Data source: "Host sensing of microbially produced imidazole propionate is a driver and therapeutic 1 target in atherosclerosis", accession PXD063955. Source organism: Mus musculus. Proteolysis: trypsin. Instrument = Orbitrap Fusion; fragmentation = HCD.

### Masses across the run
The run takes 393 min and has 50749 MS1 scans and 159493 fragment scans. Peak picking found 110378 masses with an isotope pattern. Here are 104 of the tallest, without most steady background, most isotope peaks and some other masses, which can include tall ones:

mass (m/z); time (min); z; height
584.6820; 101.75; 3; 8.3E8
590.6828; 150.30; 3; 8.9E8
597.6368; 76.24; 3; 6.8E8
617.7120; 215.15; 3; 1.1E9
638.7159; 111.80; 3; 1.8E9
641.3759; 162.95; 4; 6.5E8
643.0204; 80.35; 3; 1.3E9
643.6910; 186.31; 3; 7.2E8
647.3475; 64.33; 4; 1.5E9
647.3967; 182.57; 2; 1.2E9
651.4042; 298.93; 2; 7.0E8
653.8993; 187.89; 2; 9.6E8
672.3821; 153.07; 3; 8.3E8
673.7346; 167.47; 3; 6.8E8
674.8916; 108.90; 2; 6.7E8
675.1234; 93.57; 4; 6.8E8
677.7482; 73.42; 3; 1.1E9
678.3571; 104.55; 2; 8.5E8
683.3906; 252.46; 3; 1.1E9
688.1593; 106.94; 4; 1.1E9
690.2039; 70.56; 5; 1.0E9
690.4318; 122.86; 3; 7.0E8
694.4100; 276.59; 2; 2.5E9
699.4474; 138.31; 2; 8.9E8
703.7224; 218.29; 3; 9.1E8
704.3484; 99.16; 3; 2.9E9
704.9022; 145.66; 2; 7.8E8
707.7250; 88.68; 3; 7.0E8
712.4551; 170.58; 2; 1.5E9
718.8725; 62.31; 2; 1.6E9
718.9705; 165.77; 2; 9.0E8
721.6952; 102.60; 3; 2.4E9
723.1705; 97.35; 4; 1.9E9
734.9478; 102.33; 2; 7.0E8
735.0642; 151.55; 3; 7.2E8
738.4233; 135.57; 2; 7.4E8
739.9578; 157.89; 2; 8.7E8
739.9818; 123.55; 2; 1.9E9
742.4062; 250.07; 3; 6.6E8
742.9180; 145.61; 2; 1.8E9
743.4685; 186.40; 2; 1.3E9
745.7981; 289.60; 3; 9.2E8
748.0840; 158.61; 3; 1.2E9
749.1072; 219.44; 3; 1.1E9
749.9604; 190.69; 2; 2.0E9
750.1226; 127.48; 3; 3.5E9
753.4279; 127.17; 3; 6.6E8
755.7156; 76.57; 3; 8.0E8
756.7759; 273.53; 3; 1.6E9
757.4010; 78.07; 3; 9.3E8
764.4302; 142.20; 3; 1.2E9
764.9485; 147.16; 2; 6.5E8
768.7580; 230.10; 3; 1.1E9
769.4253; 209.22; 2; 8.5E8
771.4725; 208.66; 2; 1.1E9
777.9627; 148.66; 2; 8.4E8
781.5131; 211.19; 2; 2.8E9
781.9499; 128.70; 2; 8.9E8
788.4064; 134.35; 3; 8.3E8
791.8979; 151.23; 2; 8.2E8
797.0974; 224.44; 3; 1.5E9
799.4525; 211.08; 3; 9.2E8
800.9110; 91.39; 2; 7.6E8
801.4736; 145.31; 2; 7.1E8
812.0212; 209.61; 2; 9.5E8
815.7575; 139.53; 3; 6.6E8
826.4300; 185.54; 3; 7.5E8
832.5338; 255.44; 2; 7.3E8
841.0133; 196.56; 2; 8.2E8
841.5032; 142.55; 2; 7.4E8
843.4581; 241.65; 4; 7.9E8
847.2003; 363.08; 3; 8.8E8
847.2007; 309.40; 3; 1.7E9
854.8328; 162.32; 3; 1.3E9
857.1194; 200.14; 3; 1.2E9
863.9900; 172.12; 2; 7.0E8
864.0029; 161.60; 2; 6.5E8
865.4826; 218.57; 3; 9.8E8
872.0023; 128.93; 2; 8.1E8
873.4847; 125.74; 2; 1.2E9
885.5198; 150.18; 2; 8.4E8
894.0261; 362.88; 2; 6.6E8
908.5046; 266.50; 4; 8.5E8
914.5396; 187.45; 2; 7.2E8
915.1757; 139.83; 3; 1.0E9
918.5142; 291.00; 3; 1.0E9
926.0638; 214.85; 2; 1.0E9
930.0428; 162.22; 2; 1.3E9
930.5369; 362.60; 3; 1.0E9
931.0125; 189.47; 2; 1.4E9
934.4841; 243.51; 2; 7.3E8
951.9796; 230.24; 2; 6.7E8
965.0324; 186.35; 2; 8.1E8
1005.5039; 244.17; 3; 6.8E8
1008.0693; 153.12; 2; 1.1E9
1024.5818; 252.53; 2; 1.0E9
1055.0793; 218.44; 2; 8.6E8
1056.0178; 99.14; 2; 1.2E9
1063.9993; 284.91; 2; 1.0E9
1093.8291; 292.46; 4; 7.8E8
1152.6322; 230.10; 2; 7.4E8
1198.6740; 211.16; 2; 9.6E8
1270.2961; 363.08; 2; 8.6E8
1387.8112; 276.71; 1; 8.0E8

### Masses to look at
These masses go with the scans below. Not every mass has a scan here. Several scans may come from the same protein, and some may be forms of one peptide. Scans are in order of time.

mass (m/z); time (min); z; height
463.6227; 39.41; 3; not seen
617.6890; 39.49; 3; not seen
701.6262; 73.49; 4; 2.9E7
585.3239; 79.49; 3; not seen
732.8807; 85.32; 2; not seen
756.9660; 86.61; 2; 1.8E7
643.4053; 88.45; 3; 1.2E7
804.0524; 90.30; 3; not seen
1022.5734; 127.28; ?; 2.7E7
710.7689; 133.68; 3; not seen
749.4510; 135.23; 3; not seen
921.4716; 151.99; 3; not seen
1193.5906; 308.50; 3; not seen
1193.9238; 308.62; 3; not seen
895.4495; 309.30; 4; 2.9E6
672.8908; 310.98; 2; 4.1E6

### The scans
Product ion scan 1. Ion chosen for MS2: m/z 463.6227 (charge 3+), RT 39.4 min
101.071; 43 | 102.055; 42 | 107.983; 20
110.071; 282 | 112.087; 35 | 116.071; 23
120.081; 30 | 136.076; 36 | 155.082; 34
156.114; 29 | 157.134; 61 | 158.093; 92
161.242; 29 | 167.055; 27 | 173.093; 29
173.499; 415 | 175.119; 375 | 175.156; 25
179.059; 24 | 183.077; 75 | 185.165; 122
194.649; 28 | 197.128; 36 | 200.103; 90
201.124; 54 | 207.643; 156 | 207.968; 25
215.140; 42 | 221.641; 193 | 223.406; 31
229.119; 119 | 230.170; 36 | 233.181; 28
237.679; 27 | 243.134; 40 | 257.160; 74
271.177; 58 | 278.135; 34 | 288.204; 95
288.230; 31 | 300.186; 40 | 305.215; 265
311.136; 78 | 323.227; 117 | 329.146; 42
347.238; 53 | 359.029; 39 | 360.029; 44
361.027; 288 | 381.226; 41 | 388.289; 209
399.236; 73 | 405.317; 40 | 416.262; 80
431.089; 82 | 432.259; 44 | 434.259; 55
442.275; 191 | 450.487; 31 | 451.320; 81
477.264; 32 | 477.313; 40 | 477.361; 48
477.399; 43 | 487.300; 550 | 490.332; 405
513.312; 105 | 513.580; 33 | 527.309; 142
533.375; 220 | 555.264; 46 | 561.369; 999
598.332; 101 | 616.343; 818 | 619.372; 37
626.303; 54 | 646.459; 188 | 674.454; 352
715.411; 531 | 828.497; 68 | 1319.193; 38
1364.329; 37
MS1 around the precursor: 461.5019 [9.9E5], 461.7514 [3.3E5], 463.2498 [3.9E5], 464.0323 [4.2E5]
Sequence: K[TMTpro]GALVEAQLR 98%
Identified fragments:
101.07 Imm-Q
102.06 Imm-E
112.09 Imm-R-NH3
158.09 y1-NH3
175.12 y1
200.10 int. AQ
201.12 int. VE-CO
229.12 int. VE
271.18 y2-NH3
288.20 y2
305.22 intact tag
311.14 int. EAQ-H2O
329.15 int. EAQ
399.24 y3-NH3
405.32 a1
416.26 y3
487.30 y4
490.33 b2
533.38 a3
561.37 b3
598.33 y5-H2O
616.34 y5
646.46 a4
674.45 b4
715.41 y6
828.50 y7

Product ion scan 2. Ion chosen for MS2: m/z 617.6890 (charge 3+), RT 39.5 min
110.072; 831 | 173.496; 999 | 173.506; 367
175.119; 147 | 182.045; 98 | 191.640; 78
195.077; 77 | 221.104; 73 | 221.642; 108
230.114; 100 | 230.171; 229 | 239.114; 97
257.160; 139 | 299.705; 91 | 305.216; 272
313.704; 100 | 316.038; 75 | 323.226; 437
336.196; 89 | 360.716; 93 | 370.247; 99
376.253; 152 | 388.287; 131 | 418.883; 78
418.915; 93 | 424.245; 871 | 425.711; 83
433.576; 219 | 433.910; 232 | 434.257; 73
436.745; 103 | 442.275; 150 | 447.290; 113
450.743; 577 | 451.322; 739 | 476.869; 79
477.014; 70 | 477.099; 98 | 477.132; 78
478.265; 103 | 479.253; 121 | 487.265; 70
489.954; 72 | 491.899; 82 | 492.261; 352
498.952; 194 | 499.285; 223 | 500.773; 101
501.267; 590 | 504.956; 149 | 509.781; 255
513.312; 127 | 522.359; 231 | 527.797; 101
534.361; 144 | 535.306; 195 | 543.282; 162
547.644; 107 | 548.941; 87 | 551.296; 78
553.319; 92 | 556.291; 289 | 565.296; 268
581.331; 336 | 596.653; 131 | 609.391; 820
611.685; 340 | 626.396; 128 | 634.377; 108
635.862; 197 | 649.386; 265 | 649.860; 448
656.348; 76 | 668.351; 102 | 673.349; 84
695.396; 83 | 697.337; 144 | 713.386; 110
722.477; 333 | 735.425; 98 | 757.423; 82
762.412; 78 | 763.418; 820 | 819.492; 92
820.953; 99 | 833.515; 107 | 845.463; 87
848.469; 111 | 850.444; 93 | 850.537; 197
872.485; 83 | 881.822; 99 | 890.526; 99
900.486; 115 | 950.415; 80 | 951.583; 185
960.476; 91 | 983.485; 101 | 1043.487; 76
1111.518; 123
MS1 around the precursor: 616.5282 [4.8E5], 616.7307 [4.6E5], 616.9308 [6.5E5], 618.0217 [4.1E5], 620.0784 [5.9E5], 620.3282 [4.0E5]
Sequence: [TMTpro]-ETVEHTQISAK[TMTpro] 99%
Identified fragments:
110.07 Imm-H
305.22 intact tag
434.26 b1
450.74 b5^2
451.32 y1
492.26 b6-H2O^2
501.27 b6^2
522.36 y2
535.31 b2
556.29 b7-H2O^2
565.30 b7^2
609.39 y3
611.69 precursor-H2O^3
634.38 b3
656.35 b9-H2O^2
722.48 y4
735.43 a4
763.42 b4
833.52 y5-NH3
850.54 y5
872.49 a5
900.49 b5
951.58 y6

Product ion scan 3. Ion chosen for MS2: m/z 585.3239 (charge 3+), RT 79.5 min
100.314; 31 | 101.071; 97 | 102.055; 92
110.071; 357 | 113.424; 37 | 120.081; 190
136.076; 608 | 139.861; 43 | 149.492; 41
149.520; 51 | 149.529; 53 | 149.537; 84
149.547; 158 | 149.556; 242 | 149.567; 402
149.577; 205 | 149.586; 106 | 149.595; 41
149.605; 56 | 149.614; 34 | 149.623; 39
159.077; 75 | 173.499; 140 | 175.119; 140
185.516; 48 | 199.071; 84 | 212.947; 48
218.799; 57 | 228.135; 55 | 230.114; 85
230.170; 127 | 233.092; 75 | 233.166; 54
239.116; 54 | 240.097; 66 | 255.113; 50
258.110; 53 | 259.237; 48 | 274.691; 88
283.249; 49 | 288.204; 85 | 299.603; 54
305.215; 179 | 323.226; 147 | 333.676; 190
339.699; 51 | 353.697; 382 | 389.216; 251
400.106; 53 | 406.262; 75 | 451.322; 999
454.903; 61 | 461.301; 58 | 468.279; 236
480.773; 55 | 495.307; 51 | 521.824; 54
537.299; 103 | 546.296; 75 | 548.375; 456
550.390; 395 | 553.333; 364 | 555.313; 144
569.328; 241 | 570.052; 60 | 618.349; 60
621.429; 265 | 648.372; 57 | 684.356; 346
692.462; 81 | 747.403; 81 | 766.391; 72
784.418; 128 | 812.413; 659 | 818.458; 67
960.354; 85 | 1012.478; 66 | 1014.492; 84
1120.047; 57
Sequence: [TMTpro]-YSEQYSAAVK[TMTpro] 99%
Identified fragments:
101.07 Imm-Q
102.06 Imm-E
136.08 Imm-Y
230.11 int. SAA
305.22 intact tag
451.32 y1
468.28 b1
537.30 b2-H2O
550.39 y2
555.31 b2
621.43 y3
684.36 b3
692.46 y4
784.42 a4
812.41 b4

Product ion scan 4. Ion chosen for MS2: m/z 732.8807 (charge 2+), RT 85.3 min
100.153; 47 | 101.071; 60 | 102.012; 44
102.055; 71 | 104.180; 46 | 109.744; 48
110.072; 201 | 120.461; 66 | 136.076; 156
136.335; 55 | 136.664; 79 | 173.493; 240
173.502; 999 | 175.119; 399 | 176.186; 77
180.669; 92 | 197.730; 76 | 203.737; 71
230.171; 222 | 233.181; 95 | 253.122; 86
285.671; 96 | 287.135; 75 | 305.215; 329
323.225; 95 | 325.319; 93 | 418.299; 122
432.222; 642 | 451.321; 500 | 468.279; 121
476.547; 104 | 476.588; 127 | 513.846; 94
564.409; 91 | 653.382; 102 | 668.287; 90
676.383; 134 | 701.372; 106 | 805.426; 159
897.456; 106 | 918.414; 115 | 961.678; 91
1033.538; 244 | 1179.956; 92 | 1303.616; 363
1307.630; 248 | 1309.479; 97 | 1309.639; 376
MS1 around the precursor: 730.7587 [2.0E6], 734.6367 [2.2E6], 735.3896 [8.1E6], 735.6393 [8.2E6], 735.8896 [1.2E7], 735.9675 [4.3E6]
Sequence: [TMTpro]-LEEELDQER 99%
Identified fragments:
101.07 Imm-Q
102.06 Imm-E
175.12 y1
287.14 y2-NH3
305.22 intact tag
418.30 b1
432.22 y3
676.38 b3
805.43 b4
918.41 y7
1033.54 b6

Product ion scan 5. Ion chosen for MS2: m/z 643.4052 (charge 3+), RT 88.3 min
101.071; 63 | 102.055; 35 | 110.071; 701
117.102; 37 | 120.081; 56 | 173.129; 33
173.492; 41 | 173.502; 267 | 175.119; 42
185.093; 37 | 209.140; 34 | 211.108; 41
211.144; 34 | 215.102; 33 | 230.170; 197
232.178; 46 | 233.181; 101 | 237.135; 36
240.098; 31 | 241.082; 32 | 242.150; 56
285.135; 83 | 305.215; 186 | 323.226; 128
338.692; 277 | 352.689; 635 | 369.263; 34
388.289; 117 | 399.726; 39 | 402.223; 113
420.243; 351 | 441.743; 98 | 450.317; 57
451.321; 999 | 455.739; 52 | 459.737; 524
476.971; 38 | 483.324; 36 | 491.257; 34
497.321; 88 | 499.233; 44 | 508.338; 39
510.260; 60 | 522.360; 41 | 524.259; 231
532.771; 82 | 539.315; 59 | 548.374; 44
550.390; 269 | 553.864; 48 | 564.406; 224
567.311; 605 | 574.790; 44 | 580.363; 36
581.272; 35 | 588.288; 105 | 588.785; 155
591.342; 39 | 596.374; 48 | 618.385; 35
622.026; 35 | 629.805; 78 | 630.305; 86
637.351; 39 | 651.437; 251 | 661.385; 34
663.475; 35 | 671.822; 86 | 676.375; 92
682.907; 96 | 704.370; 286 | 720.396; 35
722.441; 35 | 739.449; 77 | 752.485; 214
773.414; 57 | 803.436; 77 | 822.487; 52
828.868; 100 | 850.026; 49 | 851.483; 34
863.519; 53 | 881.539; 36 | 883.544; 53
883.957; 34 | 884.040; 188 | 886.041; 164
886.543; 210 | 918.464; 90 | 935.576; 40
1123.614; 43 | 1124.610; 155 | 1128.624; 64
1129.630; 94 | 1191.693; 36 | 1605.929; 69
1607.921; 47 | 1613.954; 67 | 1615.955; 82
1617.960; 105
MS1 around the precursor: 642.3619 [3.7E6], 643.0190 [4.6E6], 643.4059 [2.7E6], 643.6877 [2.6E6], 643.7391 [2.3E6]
Sequence: [TMTpro]-K[TMTpro]QQIEELK[TMTpro] 60%; else [TMTpro]-K[TMTpro]QQLEELK[TMTpro] 30%
Identified fragments for the leading candidate:
101.07 Imm-Q
102.06 Imm-E
305.22 intact tag
369.26 b1^2
451.32 y1
497.32 b3^2
553.86 b4^2
564.41 y2
618.39 b5^2
682.91 b6^2
739.45 b7^2
822.49 y4
935.58 y5
1191.69 y7
Likely interfering peptide: [TMTpro]-DFHVDEQTTVK[TMTpro], charge 3, m/z 643.02; its peaks: y2 550.39, b2 567.31, y3 651.44, b3 704.37, y4 752.49, b4 803.44, b5 918.46, y7 1124.61

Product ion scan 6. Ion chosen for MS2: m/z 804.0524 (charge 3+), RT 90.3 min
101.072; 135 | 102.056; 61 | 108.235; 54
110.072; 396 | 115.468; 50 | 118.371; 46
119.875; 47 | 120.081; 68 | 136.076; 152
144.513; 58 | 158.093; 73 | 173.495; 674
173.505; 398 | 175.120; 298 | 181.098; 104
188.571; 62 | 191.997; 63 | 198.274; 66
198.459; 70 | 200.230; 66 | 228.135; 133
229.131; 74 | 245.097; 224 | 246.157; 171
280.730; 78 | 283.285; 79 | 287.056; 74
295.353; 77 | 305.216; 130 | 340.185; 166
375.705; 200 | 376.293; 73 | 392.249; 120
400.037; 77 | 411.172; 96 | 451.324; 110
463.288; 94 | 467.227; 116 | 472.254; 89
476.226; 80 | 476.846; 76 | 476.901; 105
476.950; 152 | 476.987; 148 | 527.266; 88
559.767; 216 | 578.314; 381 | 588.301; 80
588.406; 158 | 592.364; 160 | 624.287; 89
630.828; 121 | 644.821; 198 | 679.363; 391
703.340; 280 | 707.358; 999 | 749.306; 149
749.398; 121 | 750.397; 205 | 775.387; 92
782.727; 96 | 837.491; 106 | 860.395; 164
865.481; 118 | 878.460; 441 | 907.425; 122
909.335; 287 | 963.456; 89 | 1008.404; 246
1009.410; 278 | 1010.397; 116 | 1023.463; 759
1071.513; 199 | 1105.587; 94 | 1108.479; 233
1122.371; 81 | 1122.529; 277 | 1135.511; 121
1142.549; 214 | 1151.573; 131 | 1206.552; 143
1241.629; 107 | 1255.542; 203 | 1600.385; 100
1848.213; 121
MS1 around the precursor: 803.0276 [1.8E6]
Sequence: [TMTpro]-STVC[Carbamidomethyl]IN[Deamidated]GNHVYMEQPEAR 70%; else [TMTpro]-STVC[Carbamidomethyl]INGN[Deamidated]HVYMEQPEAR 20%
Identified fragments for the leading candidate:
101.07 Imm-Q
102.06 Imm-E
110.07 Imm-H
136.08 Imm-Y
158.09 y1-NH3
175.12 y1
229.13 y2-NH3
246.16 y2
305.22 intact tag
392.25 b1
472.25 y4
592.36 b3
644.82 b9^2
837.49 a5
860.40 y7
865.48 b5
1023.46 y8
1122.53 y9
1151.57 b8

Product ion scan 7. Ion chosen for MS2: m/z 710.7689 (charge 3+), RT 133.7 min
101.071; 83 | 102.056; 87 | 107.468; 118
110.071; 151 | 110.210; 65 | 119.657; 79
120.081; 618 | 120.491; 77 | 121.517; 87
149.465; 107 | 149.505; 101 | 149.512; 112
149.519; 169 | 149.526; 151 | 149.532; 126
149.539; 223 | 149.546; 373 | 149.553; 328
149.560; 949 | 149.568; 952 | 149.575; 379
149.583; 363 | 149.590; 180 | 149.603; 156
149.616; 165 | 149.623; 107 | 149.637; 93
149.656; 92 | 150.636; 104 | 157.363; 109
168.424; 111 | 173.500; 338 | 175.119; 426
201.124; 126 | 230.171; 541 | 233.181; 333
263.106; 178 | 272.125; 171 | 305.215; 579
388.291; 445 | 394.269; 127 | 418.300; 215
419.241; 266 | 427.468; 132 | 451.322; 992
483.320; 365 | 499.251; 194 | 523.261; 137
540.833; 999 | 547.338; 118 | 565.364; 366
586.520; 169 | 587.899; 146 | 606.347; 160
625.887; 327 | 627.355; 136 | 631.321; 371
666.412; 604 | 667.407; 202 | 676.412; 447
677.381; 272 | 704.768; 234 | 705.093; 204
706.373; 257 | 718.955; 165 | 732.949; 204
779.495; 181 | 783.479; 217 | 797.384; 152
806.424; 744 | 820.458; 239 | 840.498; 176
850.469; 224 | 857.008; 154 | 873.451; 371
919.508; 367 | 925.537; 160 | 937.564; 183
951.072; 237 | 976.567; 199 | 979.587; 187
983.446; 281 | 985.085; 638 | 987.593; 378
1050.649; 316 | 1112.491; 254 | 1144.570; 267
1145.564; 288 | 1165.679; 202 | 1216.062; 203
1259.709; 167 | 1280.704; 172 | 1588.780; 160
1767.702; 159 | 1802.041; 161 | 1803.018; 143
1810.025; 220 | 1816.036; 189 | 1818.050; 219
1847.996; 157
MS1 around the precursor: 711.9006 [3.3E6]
Sequence: [TMTpro]-LK[TMTpro]DDLGTITNK[TMTpro] 99%
Identified fragments:
305.22 intact tag
418.30 b1
451.32 y1
483.32 b3^2
540.83 b4^2
565.36 y2
625.89 b6^2
666.41 y3
667.41 b7-H2O^2
676.41 b7^2
704.77 precursor-H2O^3
705.09 precursor-NH3^3
732.95 b8^2
779.50 y4
783.48 b9^2
840.50 b10^2
857.01 y10^2
937.56 y6
1050.65 y7
1165.68 y8
1280.70 y9

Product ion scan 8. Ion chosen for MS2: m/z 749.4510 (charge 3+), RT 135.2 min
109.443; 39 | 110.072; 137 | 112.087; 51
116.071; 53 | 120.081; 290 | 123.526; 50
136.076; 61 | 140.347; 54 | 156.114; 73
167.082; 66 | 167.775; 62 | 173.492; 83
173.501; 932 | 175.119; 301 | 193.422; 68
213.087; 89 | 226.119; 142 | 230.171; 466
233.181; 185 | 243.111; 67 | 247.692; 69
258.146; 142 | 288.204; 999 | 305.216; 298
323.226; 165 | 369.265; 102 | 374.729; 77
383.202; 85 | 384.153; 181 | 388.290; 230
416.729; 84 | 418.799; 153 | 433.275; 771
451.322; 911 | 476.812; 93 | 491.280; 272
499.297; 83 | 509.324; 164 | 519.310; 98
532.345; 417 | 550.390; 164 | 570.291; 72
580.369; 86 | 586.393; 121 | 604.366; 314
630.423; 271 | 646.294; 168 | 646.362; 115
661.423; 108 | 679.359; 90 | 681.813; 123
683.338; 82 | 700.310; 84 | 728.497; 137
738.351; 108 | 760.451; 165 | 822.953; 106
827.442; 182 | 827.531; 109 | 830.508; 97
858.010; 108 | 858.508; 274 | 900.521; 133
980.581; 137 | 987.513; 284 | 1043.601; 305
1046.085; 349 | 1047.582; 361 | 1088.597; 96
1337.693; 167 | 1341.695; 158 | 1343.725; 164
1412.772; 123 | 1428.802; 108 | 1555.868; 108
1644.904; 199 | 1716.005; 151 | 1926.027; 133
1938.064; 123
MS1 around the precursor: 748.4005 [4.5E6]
Sequence: [TMTpro]-QVPVVK[TMTpro]PSLGTEDLR 90%
Identified fragments:
112.09 Imm-R-NH3
175.12 y1
258.15 int. SLG
288.20 y2
305.22 intact tag
433.28 b1
532.35 b2
630.42 b6^2
728.50 int. PVVK[TMTpro]
827.53 b5
858.01 y13^2
987.51 y9

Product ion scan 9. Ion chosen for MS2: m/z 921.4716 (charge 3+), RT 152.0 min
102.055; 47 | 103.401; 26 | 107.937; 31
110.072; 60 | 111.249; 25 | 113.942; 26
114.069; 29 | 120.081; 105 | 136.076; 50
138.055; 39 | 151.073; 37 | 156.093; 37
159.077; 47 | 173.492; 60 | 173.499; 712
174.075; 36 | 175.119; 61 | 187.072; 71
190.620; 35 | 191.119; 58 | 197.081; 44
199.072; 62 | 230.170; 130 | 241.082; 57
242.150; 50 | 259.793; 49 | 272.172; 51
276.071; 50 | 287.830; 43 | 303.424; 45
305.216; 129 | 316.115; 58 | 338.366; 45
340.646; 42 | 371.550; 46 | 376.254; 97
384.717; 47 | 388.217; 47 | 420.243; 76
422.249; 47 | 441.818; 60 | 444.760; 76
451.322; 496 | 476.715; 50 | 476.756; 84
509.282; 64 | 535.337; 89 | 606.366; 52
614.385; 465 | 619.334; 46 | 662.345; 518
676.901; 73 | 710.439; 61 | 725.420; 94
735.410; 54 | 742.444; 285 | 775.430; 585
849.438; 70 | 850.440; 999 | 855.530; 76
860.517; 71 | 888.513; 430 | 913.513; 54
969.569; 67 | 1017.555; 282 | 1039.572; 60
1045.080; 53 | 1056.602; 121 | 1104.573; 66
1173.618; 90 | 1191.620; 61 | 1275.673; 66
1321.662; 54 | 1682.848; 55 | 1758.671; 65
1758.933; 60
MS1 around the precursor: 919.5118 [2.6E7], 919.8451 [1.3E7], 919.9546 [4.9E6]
Sequence: [TMTpro]-AGNDLIESSEGEEASNLQYK[TMTpro] 99%
Identified fragments:
102.06 Imm-E
136.08 Imm-Y
159.08 int. AS
187.07 int. EG
242.15 int. LQ
305.22 intact tag
316.12 int. EGE
376.25 b1
451.32 y1
614.39 y2
662.35 b4
725.42 y3-NH3
742.44 y3
775.43 b5
855.53 y4
860.52 a6
888.51 b6
969.57 y5
1017.56 b7
1039.57 y6-NH3
1056.60 y6
1173.62 b9-H2O
1191.62 b9

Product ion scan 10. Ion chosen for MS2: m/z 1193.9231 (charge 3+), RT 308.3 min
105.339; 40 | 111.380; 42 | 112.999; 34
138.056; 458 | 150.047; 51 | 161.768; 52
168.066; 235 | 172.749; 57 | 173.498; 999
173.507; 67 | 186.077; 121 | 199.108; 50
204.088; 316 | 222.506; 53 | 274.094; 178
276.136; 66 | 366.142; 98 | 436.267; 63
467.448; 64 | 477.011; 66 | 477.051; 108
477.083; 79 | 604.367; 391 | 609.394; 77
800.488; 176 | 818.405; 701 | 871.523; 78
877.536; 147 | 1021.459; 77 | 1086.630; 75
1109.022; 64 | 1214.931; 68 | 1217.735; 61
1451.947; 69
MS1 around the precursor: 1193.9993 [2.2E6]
Sequence: [TMTpro]-DALPVASQWGSSLNPFEDVQISDPGATTESR at M+1 55%
Identified fragments:
604.37 b3
800.49 b5
818.41 y8
871.52 b6

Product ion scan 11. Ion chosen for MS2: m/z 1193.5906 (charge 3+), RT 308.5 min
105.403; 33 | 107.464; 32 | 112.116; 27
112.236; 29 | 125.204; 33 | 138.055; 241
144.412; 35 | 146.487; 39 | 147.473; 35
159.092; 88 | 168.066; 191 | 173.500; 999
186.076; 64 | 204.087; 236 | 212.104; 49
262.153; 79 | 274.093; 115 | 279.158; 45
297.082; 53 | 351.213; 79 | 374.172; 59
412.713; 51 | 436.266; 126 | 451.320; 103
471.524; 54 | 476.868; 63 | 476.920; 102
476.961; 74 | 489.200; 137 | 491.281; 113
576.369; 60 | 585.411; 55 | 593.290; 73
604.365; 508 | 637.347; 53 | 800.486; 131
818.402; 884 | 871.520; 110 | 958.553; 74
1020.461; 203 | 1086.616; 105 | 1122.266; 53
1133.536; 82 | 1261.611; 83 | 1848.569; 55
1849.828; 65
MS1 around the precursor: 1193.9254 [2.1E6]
Sequence: [TMTpro]-DALPVASQWGSSLNPFEDVQISDPGATTESR 90%
Identified fragments:
159.09 Imm-W
212.10 int. NP
262.15 y2
374.17 y3-NH3
489.20 int. PFED
491.28 b2
576.37 a3
593.29 y5
604.37 b3
800.49 b5
818.40 y8
871.52 b6
958.55 b7
1020.46 y10
1086.62 b8
1133.54 y11
1261.61 y12

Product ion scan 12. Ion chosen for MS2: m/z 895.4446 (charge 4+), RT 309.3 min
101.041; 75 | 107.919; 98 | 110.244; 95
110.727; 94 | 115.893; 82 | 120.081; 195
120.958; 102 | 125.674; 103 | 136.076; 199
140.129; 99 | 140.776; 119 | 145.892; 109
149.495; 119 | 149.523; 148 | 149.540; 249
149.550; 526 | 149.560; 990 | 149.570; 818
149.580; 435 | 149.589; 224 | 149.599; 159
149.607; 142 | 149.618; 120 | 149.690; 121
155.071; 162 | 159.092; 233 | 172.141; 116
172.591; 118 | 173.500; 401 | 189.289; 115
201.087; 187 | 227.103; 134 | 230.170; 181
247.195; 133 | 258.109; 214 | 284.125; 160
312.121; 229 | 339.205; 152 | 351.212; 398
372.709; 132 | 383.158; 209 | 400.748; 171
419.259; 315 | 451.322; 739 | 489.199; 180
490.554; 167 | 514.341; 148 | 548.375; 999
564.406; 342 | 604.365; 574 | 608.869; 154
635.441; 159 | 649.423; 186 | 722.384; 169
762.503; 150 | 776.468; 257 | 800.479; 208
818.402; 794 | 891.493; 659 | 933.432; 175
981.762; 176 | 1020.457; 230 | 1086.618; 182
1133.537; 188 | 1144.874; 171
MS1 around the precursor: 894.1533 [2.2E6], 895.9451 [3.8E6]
Same neutral mass as scan 11, in a different charge state. The peaks in common include scan 11's b3, b5, b8, y8, y10 and y11.
Sequence: [TMTpro]-DALPVASQWGSSLNPFEDVQISDPGATTESR 60%
Identified fragments:
120.08 Imm-F
159.09 Imm-W
604.37 b3
800.48 b5
818.40 y8
933.43 y9
1020.46 y10
1086.62 b8
1133.54 y11

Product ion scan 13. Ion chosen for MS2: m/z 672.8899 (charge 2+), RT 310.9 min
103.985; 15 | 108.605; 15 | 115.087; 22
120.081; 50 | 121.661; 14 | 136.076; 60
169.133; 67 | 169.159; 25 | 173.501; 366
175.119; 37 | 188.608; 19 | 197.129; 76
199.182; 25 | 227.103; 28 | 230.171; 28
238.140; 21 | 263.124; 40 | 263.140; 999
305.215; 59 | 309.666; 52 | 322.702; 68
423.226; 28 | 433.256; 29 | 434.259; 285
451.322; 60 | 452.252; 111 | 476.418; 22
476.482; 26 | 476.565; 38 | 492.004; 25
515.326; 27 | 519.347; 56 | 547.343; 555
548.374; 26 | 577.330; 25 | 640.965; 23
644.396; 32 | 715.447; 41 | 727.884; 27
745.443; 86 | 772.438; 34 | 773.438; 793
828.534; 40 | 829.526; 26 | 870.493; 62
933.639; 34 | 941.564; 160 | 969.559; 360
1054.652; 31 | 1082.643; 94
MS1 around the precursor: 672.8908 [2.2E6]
Sequence: [TMTpro]-ELPEPVIPF 99%
Identified fragments:
120.08 Imm-F
169.13 int. PV-CO
197.13 int. PV
227.10 int. PE
263.14 y2
305.22 intact tag
423.23 int. PEPV
434.26 b1
519.35 a2
547.34 b2
644.40 b3
745.44 a4
773.44 b4
870.49 b5
941.56 a6
969.56 b6
1054.65 a7
1082.64 b7

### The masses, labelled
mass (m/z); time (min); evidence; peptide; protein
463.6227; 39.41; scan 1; K[TMTpro]GALVEAQLR; Rab11fip1
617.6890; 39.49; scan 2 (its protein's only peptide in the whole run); [TMTpro]-ETVEHTQISAK[TMTpro]; Magi3 (rests on one peptide)
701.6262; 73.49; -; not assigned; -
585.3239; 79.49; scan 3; [TMTpro]-YSEQYSAAVK[TMTpro]; Dst
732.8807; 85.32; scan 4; [TMTpro]-LEEELDQER; Arhgap22
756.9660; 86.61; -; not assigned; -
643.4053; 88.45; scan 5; [TMTpro]-K[TMTpro]QQIEELK[TMTpro] (I or L uncertain); Dst (or a close relative)
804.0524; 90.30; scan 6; [TMTpro]-STVC[Carbamidomethyl]IN[Deamidated]GNHVYMEQPEAR (uncertain); Rab11fip1
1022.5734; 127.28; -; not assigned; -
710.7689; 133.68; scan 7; [TMTpro]-LK[TMTpro]DDLGTITNK[TMTpro]; Dst
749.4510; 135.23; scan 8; [TMTpro]-QVPVVK[TMTpro]PSLGTEDLR; Dst
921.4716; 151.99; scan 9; [TMTpro]-AGNDLIESSEGEEASNLQYK[TMTpro]; Dst
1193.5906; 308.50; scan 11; [TMTpro]-DALPVASQWGSSLNPFEDVQISDPGATTESR; Rab11fip1
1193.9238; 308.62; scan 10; [TMTpro]-DALPVASQWGSSLNPFEDVQISDPGATTESR at M+1 (uncertain); Rab11fip1, if the peptide is right
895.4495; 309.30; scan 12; [TMTpro]-DALPVASQWGSSLNPFEDVQISDPGATTESR (uncertain); Rab11fip1, if the peptide is right
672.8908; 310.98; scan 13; [TMTpro]-ELPEPVIPF; Arhgap22

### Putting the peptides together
- Scans 1, 6 and 11: 3 peptides of Rab11 family-interacting protein 1 (Rab11fip1, Q9D620). These scans cover residues 316-333, 466-475 and 486-516 of its 645 residues. Scans 10 and 12 may belong here too.
- Scans 3, 5, 7, 8 and 9: 5 peptides of Dystonin (Dst, Q91ZU6). These scans cover residues 1118-1128, 1353-1362, 4325-4339, 6126-6133 and 6262-6281 of its 7393 residues. 1 of the peptides could also come from a close relative.
- Scans 4 and 13: 2 peptides of Rho GTPase-activating protein 22 (Arhgap22, Q8BL80). These scans cover residues 243-251 and 642-650 of its 702 residues.